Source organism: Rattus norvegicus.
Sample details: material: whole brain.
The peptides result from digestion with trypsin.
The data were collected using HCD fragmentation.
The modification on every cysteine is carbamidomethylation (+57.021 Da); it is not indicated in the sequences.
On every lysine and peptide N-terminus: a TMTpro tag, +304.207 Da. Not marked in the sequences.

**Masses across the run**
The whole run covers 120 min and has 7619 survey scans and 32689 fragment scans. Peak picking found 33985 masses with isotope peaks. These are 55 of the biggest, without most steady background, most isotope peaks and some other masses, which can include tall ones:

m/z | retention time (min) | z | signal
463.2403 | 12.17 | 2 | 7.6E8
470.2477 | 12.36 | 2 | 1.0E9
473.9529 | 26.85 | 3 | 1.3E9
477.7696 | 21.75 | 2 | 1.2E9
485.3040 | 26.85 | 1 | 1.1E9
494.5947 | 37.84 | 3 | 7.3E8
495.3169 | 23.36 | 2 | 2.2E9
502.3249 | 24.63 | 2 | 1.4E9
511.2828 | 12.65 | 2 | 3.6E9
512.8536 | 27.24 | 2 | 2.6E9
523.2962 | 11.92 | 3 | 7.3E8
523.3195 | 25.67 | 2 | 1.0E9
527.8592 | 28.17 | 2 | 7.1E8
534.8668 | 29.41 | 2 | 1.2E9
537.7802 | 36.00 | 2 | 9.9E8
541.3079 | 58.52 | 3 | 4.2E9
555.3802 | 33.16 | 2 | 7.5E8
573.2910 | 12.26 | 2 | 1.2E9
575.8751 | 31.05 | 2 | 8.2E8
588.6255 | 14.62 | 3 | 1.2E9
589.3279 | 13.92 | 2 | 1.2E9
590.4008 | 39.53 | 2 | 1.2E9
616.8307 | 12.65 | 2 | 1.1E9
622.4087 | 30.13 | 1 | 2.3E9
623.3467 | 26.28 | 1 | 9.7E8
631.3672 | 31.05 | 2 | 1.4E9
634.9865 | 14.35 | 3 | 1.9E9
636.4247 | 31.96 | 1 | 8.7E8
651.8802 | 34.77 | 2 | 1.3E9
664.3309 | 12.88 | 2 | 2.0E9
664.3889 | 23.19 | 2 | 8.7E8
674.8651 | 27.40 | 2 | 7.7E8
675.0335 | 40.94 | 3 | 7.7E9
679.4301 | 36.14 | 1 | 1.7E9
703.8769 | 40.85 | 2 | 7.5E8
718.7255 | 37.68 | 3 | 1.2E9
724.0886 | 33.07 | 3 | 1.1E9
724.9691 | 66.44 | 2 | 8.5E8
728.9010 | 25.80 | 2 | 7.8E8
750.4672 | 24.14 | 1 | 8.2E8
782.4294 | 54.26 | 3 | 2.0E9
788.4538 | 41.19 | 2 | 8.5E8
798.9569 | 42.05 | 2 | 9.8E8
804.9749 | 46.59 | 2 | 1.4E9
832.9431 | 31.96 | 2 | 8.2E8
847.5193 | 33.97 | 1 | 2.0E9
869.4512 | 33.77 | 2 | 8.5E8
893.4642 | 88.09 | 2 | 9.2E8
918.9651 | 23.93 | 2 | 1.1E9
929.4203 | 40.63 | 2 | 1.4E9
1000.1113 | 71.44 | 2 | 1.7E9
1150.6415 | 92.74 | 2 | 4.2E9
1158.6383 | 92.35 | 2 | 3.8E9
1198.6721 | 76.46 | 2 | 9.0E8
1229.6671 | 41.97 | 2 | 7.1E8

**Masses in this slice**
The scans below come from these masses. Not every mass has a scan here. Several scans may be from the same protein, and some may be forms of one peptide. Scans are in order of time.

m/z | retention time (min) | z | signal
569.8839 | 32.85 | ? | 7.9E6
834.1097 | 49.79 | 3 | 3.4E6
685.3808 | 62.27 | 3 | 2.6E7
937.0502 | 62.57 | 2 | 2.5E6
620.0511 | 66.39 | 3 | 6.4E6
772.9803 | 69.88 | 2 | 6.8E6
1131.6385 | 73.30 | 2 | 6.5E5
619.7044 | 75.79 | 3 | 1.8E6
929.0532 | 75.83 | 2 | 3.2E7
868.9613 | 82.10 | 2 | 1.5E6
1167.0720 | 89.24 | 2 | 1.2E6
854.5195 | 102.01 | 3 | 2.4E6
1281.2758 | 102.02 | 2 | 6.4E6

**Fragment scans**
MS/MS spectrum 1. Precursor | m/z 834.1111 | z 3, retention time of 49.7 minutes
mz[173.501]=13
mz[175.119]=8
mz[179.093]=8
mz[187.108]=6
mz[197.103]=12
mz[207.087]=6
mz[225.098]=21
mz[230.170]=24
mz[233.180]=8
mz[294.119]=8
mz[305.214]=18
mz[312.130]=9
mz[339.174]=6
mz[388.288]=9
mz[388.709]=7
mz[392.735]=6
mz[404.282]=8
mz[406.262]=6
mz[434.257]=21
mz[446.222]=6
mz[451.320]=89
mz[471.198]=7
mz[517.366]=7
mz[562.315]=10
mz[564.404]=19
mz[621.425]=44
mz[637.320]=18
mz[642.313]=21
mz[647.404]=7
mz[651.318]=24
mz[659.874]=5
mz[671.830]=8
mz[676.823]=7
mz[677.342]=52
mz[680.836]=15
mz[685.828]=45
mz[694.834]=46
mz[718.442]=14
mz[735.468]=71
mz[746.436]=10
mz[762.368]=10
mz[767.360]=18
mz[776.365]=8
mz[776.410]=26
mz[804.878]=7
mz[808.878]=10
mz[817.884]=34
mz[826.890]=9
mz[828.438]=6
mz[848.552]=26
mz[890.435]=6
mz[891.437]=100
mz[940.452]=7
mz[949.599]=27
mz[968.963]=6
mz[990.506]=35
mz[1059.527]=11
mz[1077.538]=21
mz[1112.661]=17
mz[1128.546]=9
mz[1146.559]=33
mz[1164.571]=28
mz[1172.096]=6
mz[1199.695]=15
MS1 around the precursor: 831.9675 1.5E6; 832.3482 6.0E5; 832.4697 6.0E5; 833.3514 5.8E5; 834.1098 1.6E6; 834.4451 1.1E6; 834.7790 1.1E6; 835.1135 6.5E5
Call: EQDVDVSSHSYTINGLK (99%)
From: Neogenin (Neo1, P97603)
Fragment matches: internal VS (187.108), internal SH-CO (197.103), internal SH-H2O (207.087), internal SH (225.098), internal SSH-H2O (294.119), whole tag (305.214), internal SSH (312.130), a1 (406.262), b1 (434.257), y1 (451.320), b2 (562.315), y2 (564.404), y3 (621.425), b9-H2O 2+ (642.313), b9 2+ (651.318), y9-H2O 2+ (659.874), b3 (677.342), b10-H2O 2+ (685.828), b10 2+ (694.834), y4-NH3 (718.442), y4 (735.468), b11-H2O 2+ (767.360), b11 2+ (776.365), b4 (776.410), b12-H2O 2+ (817.884), b12 2+ (826.890), parent-NH3 3+ (828.438), y5 (848.552), b5 (891.437), b14 2+ (940.452), y6 (949.599), b15 2+ (968.963), b6 (990.506), b7-H2O (1059.527), b7 (1077.538), y7 (1112.661), b8-H2O (1146.559), b8 (1164.571), y8 (1199.695)

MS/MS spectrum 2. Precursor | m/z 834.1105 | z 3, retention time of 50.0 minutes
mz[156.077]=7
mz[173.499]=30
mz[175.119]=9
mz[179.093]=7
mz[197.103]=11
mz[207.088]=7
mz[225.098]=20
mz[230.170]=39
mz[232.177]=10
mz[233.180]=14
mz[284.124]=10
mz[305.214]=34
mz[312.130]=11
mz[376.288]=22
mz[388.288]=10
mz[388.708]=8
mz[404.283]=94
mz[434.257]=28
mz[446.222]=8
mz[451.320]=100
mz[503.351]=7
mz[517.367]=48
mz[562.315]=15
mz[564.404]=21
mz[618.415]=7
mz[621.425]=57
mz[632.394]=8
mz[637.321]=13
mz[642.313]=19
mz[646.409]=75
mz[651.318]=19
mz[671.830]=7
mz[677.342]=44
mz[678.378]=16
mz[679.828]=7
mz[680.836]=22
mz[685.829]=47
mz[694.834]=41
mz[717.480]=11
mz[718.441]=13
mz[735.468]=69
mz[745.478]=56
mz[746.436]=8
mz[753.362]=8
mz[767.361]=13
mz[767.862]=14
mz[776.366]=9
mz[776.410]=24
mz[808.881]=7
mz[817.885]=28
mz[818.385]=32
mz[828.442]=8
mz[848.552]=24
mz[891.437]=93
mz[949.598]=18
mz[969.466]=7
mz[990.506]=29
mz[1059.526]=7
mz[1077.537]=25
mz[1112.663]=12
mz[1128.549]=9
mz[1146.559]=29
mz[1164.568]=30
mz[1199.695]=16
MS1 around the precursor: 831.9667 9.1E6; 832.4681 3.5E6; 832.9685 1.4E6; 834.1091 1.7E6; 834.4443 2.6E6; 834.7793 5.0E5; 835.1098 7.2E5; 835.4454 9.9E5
Same precursor as scan 1 and at about the same time. Recurring here: scan 1's y1, y2, y3, y4, y5, y6, y7 and y8.
Call: EQDVDVSSHSYTINGLK (99%)
From: Neogenin (Neo1, P97603)
Fragment matches: internal SH-CO (197.103), internal SH-H2O (207.088), internal SH (225.098), whole tag (305.214), internal SSH (312.130), b1 (434.257), y1 (451.320), b2 (562.315), y2 (564.404), y3 (621.425), b9-H2O 2+ (642.313), b9 2+ (651.318), b3 (677.342), b10-H2O 2+ (685.829), b10 2+ (694.834), y4-NH3 (718.441), y4 (735.468), b11-H2O 2+ (767.361), b11-H2O 2+ 13C (767.862), b11 2+ (776.366), b4 (776.410), b12-H2O 2+ (817.885), b12-H2O 2+ 13C (818.385), parent-NH3 3+ (828.442), y5 (848.552), b5 (891.437), y6 (949.598), b6 (990.506), b7-H2O (1059.526), b7 (1077.537), y7 (1112.663), b8-H2O (1146.559), b8 (1164.568), y8 (1199.695)

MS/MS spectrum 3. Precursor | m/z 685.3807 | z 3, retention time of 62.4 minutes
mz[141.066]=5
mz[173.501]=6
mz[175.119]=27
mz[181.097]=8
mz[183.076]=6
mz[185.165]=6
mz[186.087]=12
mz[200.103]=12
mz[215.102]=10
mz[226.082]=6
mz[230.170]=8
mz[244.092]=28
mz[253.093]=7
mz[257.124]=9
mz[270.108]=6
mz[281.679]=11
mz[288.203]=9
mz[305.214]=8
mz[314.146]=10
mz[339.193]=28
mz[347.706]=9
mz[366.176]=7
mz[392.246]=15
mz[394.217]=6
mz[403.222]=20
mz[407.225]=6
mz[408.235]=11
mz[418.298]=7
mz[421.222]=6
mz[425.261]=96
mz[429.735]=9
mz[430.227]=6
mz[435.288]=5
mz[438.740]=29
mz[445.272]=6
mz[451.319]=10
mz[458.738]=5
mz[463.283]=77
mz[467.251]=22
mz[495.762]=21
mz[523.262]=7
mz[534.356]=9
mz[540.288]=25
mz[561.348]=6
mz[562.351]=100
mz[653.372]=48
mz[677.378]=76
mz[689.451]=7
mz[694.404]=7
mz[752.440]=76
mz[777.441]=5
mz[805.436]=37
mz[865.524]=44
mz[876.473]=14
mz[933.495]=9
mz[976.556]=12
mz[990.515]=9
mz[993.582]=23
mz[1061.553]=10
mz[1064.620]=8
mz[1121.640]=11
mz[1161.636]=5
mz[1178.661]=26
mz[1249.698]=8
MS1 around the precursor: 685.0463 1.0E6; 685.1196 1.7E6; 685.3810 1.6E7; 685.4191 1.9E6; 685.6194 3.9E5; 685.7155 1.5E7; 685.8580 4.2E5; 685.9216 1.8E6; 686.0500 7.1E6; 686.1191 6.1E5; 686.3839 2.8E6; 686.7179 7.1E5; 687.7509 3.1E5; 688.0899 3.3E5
Call: SAVDQAGGAQIVIDHLR (99%)
From: Rap1 GTPase-GDP dissociation stimulator 1 (Rap1gds1, A0A0G2K1D2)
Fragment matches: y1 (175.119), internal AGG (186.087), internal QA (200.103), internal VD (215.102), internal DQ (244.092), internal DH (253.093), internal QAG (257.124), y2 (288.203), whole tag (305.214), internal QAGG (314.146), internal IDH (366.176), b1 (392.246), y3-NH3 (408.235), y3 (425.261), a2 (435.288), b2-H2O (445.272), b2 (463.283), y4-NH3 (523.262), a3 (534.356), y4 (540.288), b3 (562.351), y5 (653.372), b4 (677.378), y6 (752.440), a5 (777.441), b5 (805.436), y7 (865.524), b6 (876.473), b7 (933.495), y8-NH3 (976.556), b8 (990.515), y8 (993.582), b9 (1061.553), y9 (1064.620), y10 (1121.640), y11-NH3 (1161.636), y11 (1178.661), y12 (1249.698)

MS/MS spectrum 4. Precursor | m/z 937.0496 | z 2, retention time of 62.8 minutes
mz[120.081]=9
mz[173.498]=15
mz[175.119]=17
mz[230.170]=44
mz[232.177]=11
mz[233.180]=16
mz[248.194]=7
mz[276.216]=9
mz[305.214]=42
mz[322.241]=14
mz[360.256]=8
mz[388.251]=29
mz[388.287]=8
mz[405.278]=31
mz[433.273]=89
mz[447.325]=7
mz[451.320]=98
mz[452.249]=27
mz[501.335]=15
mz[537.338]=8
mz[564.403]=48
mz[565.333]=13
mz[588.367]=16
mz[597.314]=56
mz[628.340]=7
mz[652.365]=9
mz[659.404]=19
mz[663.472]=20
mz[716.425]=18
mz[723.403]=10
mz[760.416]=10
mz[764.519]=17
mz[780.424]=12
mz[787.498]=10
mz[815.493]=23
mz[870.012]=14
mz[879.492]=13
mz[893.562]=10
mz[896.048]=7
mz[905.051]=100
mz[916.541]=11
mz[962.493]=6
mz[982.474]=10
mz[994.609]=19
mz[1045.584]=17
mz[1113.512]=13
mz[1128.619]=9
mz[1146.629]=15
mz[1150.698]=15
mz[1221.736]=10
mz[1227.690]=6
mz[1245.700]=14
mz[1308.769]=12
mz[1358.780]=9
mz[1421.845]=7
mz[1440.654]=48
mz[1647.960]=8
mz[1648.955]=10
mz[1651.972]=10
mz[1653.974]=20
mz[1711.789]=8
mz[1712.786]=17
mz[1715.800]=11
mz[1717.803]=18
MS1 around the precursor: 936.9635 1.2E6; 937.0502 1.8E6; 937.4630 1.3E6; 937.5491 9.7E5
Call: M[+15.9949]LSAGVTETVLK (99%)
From: Rap1 GTPase-GDP dissociation stimulator 1 (Rap1gds1, A0A0G2K1D2)
Fragment matches: whole tag (305.214), y1 (451.320), b1 (452.249), b2-CH4SO (501.335), a2 (537.338), y2 (564.403), b2 (565.333), b3-CH4SO (588.367), b3 (652.365), b4-CH4SO (659.404), y3 (663.472), b5-CH4SO (716.425), b4 (723.403), y4 (764.519), b5 (780.424), b6-CH4SO (815.493), b6 (879.492), y5 (893.562), parent-CH4SO 2+ (905.051), b7-CH4SO (916.541), y6 (994.609), b8-CH4SO (1045.584), b9-CH4SO (1146.629), y8 (1150.698), y9 (1221.736), b10-CH4SO (1245.700), y10 (1308.769), b11-CH4SO (1358.780), y11 (1421.845)

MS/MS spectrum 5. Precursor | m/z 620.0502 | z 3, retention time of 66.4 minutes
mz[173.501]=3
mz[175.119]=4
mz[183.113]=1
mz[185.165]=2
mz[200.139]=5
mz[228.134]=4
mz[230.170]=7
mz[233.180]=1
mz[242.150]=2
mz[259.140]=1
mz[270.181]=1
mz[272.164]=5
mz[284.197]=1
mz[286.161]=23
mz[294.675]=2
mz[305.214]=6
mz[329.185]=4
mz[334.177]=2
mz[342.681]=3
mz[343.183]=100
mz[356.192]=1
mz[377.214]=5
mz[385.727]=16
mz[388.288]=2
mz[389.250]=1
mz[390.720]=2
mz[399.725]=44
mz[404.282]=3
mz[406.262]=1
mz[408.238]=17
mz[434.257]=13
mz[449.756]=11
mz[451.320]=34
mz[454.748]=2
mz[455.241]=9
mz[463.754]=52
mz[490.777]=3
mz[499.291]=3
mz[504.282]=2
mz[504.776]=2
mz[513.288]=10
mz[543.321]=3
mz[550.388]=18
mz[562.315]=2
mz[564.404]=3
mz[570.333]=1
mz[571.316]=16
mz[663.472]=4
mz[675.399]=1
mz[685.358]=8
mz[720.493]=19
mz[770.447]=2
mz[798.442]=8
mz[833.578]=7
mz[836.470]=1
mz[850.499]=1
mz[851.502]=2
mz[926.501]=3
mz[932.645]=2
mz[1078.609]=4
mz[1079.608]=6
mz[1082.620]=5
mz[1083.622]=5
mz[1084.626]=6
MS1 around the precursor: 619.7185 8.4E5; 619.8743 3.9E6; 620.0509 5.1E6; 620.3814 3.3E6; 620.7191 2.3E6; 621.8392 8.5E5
Call: EHNLQVLGLVK (99%)
From: Neogenin (Neo1, P97603)
Fragment matches: internal NL-CO (200.139), internal NL (228.134), internal LQ (242.150), internal VLG (270.181), internal LGL (284.197), b2 2+ (286.161), whole tag (305.214), b3-H2O 2+ (334.177), b3 2+ (343.183), internal NLQ (356.192), b4-H2O 2+ (390.720), b4 2+ (399.725), a1 (406.262), b1 (434.257), y1 (451.320), b5-H2O 2+ (454.748), b5-NH3 2+ (455.241), b5 2+ (463.754), b6-H2O 2+ (504.282), b6-NH3 2+ (504.776), b6 2+ (513.288), a2 (543.321), y2 (550.388), b2 (571.316), y3 (663.472), b3 (685.358), y4 (720.493), a4 (770.447), b4 (798.442), y5 (833.578), b5 (926.501), y6 (932.645)

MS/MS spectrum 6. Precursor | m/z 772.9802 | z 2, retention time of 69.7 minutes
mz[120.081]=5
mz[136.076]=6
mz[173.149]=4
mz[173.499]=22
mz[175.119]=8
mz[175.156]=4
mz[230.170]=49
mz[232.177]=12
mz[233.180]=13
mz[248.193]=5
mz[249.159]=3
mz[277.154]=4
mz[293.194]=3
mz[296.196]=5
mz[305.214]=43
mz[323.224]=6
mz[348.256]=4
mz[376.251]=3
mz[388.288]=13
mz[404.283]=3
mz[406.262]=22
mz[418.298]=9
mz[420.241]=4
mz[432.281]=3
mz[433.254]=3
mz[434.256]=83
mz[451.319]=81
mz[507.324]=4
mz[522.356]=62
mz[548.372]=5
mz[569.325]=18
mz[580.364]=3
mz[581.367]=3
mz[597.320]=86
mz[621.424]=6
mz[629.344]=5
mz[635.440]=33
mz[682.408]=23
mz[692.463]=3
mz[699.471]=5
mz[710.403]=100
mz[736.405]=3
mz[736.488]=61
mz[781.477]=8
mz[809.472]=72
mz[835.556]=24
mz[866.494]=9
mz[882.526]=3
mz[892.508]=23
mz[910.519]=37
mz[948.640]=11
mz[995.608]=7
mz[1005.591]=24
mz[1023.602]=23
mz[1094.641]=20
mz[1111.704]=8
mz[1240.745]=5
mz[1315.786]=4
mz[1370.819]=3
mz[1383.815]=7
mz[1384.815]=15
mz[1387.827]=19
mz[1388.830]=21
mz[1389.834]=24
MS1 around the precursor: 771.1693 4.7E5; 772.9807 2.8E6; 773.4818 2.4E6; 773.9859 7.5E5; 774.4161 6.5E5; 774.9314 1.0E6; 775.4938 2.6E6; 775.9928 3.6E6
Call: EYLVTLAK (99%)
From: NBAS subunit of NRZ tethering complex (Nbas, F1M0U5)
Fragment matches: imm. Y (136.076), internal YL-CO (249.159), internal YL (277.154), whole tag (305.214), a1 (406.262), b1 (434.256), y1 (451.319), y2 (522.356), a2 (569.325), b2 (597.320), y3 (635.440), a3 (682.408), b3 (710.403), y4 (736.488), a4 (781.477), b4 (809.472), y5 (835.556), a5 (882.526), b5-H2O (892.508), b5 (910.519), y6 (948.640), a6 (995.608), b6-H2O (1005.591), b6 (1023.602), b7 (1094.641), y7 (1111.704)

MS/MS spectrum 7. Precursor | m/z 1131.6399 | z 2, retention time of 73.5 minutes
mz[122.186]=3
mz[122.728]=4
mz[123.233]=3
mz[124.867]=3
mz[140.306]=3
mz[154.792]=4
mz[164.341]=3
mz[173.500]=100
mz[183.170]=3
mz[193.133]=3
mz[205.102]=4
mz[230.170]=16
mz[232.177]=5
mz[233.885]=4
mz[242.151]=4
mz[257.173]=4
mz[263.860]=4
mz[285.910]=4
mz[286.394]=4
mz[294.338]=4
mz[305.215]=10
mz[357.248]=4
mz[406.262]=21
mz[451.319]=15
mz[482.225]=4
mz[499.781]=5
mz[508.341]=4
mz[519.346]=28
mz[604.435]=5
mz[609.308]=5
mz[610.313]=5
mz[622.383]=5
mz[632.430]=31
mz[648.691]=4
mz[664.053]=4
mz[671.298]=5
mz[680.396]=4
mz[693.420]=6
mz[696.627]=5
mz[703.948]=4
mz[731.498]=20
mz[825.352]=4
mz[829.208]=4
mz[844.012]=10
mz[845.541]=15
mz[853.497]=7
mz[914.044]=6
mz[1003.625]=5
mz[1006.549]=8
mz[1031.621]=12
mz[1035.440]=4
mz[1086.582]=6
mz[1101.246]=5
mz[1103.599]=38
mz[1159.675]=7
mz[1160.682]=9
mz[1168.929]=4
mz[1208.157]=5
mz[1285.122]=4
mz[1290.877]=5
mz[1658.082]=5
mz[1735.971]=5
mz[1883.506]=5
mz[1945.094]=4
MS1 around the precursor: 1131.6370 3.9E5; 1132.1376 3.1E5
Call: TIIVNWQPPSEANGK (99%)
From: Neogenin (Neo1, P97603)
Fragment matches: whole tag (305.215), b1 (406.262), y1 (451.319), internal PPSEA (482.225), y2 (508.341), b2 (519.346), a3 (604.435), y3 (622.383), b3 (632.430), y4 (693.420), b4 (731.498), b5 (845.541), a6 (1003.625), y7 (1006.549), b6 (1031.621), y8-NH3 (1086.582), y8 (1103.599), b7 (1159.675), b7 13C (1160.682)

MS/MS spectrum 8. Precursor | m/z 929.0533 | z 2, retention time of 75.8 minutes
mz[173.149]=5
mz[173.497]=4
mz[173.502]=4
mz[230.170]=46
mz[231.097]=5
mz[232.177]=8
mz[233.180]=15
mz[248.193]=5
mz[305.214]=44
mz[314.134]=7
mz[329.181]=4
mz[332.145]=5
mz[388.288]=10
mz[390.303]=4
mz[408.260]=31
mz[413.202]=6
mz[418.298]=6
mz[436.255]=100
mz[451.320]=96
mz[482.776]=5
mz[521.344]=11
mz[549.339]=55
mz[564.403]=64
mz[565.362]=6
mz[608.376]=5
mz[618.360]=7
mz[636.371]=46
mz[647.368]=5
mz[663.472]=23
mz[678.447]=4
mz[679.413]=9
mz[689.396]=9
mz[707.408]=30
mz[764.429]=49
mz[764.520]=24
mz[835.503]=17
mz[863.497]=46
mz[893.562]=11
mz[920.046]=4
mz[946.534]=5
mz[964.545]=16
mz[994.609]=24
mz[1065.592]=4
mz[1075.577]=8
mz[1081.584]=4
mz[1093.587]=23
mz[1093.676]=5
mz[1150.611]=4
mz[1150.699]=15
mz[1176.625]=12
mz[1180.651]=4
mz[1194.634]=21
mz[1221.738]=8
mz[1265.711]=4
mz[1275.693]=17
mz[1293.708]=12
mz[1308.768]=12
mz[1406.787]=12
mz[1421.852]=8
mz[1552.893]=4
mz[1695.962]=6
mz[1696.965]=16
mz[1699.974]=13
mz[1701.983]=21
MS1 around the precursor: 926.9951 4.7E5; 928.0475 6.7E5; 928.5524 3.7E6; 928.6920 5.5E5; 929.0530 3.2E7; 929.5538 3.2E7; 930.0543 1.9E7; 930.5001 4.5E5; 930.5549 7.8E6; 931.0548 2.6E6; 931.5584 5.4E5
Relative to scan 4, the neutral mass is about 15.99 Da lighter. Recurring here: that scan's y3, y4, y5, y6, y8, y9, y10 and y11. Shifted by that mass: scan 4's b1 to 436.255, b2 to 549.339, b3 to 636.371, b4 to 707.408, b5 to 764.429.
Call: MLSAGVTETVLK (99%)
From: Rap1 GTPase-GDP dissociation stimulator 1 (Rap1gds1, A0A0G2K1D2)
Fragment matches: internal TE (231.097), whole tag (305.214), internal TET-H2O (314.134), internal LSAG (329.181), internal TET (332.145), a1 (408.260), b1 (436.255), y1 (451.320), a2 (521.344), b2 (549.339), y2 (564.403), a3 (608.376), b3-H2O (618.360), b3 (636.371), y3 (663.472), a4 (679.413), b4-H2O (689.396), b4 (707.408), b5 (764.429), y4 (764.520), a6 (835.503), b6 (863.497), y5 (893.562), parent-H2O 2+ (920.046), b7-H2O (946.534), b7 (964.545), y6 (994.609), a8 (1065.592), b8-H2O (1075.577), b8 (1093.587), y7 (1093.676), y8 (1150.699), b9-H2O (1176.625), b9 (1194.634), y9 (1221.738), a10 (1265.711), b10-H2O (1275.693), b10 (1293.708), y10 (1308.768), b11 (1406.787), y11 (1421.852)

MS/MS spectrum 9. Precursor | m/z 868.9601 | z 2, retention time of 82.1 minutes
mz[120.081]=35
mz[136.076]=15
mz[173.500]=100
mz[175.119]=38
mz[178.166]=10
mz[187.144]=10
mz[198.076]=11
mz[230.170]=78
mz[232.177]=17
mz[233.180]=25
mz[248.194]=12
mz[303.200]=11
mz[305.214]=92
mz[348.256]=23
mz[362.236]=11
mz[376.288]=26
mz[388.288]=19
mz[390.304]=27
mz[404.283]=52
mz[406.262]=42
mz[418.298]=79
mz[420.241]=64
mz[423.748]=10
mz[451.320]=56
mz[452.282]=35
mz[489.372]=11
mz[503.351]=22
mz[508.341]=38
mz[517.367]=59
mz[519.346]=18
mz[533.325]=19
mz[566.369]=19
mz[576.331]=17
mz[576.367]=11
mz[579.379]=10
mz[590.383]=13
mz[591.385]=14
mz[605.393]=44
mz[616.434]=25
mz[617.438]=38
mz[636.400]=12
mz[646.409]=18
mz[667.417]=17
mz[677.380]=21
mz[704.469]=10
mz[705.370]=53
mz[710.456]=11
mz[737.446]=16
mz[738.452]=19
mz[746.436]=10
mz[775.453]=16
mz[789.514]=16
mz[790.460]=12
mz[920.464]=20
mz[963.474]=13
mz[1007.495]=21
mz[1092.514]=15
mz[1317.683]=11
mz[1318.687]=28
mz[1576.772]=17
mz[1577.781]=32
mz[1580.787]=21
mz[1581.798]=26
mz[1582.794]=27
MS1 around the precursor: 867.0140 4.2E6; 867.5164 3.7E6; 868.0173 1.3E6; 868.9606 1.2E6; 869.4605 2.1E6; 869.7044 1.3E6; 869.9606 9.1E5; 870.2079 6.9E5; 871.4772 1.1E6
Call: DLIEAADTIGQMR (90%)
From: Conserved oligomeric Golgi complex subunit 1 (Cog1, A0A8I6AFV4)
Fragment matches: y1 (175.119), whole tag (305.214), b1 (420.241), b2 (533.325), b3 (646.409), y6 (705.370), b4 (775.453), y12 (1317.683)

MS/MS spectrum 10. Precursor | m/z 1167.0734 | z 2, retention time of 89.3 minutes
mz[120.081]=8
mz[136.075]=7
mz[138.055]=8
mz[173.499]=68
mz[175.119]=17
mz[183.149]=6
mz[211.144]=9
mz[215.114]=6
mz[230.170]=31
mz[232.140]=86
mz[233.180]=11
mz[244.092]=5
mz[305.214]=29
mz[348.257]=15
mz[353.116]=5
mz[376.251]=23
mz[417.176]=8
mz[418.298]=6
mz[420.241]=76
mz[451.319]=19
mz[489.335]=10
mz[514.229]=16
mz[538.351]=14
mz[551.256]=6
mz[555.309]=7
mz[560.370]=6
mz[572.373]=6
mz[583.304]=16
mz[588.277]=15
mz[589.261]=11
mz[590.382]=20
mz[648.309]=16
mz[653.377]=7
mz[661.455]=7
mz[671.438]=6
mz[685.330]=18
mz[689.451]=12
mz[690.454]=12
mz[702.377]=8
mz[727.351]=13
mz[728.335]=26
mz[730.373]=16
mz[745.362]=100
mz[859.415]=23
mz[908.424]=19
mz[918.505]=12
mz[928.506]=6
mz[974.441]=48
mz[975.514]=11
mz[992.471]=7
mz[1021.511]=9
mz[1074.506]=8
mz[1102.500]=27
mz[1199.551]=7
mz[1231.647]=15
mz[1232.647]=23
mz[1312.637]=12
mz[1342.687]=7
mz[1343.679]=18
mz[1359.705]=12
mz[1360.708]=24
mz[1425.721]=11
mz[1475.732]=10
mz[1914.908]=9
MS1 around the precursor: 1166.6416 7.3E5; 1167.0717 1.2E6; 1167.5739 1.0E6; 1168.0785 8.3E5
Call: DYFEDQPLLYPPGFDGR (99%)
From: Probable tRNA(His) guanylyltransferase (Thg1l, Q5M965)
Fragment matches: imm. F (120.081), imm. Y (136.075), y1 (175.119), internal PL-CO (183.149), internal PL (211.144), y2-NH3 (215.114), y2 (232.140), internal DQ (244.092), whole tag (305.214), internal PGFD (417.176), b1 (420.241), internal PPGFD (514.229), y5 (551.256), a2 (555.309), b2 (583.304), y6 (648.309), a3 (702.377), y7-H2O (727.351), y7-NH3 (728.335), b3 (730.373), y7 (745.362), b4 (859.415), y8 (908.424), b5 (974.441), y9 (1021.511), a6 (1074.506), b6 (1102.500), b7 (1199.551), y11 (1231.647), y11 13C (1232.647), b8 (1312.637), y12-NH3 (1342.687), y12 (1359.705), b9 (1425.721)

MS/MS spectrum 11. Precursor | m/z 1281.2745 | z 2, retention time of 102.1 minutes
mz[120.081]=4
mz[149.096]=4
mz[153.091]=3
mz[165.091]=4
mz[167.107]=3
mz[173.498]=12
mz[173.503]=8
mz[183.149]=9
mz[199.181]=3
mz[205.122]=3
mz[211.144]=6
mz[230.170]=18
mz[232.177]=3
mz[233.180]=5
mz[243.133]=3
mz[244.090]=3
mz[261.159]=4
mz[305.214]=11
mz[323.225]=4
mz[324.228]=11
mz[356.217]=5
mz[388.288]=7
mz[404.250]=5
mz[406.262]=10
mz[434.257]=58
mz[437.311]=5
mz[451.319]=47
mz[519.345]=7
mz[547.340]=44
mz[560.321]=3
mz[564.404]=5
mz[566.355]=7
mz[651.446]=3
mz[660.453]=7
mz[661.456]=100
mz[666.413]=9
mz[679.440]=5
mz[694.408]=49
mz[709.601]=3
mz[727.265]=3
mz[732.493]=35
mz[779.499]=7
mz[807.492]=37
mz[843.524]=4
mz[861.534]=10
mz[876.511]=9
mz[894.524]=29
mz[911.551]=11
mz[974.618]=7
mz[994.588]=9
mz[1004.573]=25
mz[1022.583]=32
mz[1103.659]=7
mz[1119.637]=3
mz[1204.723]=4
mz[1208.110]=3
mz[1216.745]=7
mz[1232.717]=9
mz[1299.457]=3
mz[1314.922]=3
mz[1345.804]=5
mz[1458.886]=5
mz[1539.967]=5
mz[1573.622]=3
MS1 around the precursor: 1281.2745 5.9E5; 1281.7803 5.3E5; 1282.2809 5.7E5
Call: EIFLSQPILLELEAPLK (99%)
From: Serine/threonine-protein phosphatase PP1-alpha catalytic subunit (Ppp1ca, P62138) (or a close relative)
Fragment matches: imm. F (120.081), internal PI-CO (183.149), internal PI (211.144), internal LE (243.133), internal IF (261.159), whole tag (305.214), internal PIL (324.228), internal LLE (356.217), a1 (406.262), b1 (434.257), internal PILL (437.311), y1 (451.319), a2 (519.345), b2 (547.340), y2 (564.404), internal PILLE (566.355), y3 (661.456), a3 (666.413), internal PILLEL (679.440), b3 (694.408), y4 (732.493), a4 (779.499), b4 (807.492), y5-H2O (843.524), y5 (861.534), b5-H2O (876.511), b5 (894.524), y6 (974.618), a6 (994.588), b6-H2O (1004.573), b6 (1022.583), y7 (1103.659), b7 (1119.637), a8 (1204.723), y8 (1216.745), b8 (1232.717), b9 (1345.804), b10 (1458.886), y11 (1539.967)

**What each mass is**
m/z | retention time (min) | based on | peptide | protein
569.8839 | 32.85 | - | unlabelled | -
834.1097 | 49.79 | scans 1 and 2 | EQDVDVSSHSYTINGLK | Neo1
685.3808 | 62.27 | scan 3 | SAVDQAGGAQIVIDHLR | Rap1gds1
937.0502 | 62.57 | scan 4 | M[+15.9949]LSAGVTETVLK | Rap1gds1
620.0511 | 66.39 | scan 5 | EHNLQVLGLVK | Neo1
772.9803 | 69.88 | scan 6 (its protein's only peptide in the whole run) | EYLVTLAK | Nbas (rests on one peptide)
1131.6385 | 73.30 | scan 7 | TIIVNWQPPSEANGK | Neo1
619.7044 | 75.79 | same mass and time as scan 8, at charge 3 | MLSAGVTETVLK | Rap1gds1
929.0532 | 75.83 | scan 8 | MLSAGVTETVLK | Rap1gds1
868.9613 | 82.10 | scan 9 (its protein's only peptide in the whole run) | DLIEAADTIGQMR | Cog1 (rests on one peptide)
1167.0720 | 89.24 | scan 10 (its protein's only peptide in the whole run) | DYFEDQPLLYPPGFDGR | Thg1l (rests on one peptide)
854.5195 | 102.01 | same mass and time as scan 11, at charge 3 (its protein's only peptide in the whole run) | EIFLSQPILLELEAPLK | Ppp1ca (or a close relative) (rests on one peptide)
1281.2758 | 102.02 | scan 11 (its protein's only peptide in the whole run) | EIFLSQPILLELEAPLK | Ppp1ca (or a close relative) (rests on one peptide)

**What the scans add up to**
- Scans 1, 2, 5 and 7: 3 peptides of Neogenin (Neo1, P97603). These scans cover residues 361-371, 553-569 and 941-955 of its 1377 residues.
- Scans 3, 4 and 8: 2 peptides of Rap1 GTPase-GDP dissociation stimulator 1 (Rap1gds1, A0A0G2K1D2). These scans cover residues 125-141 and 398-409 of its 607 residues.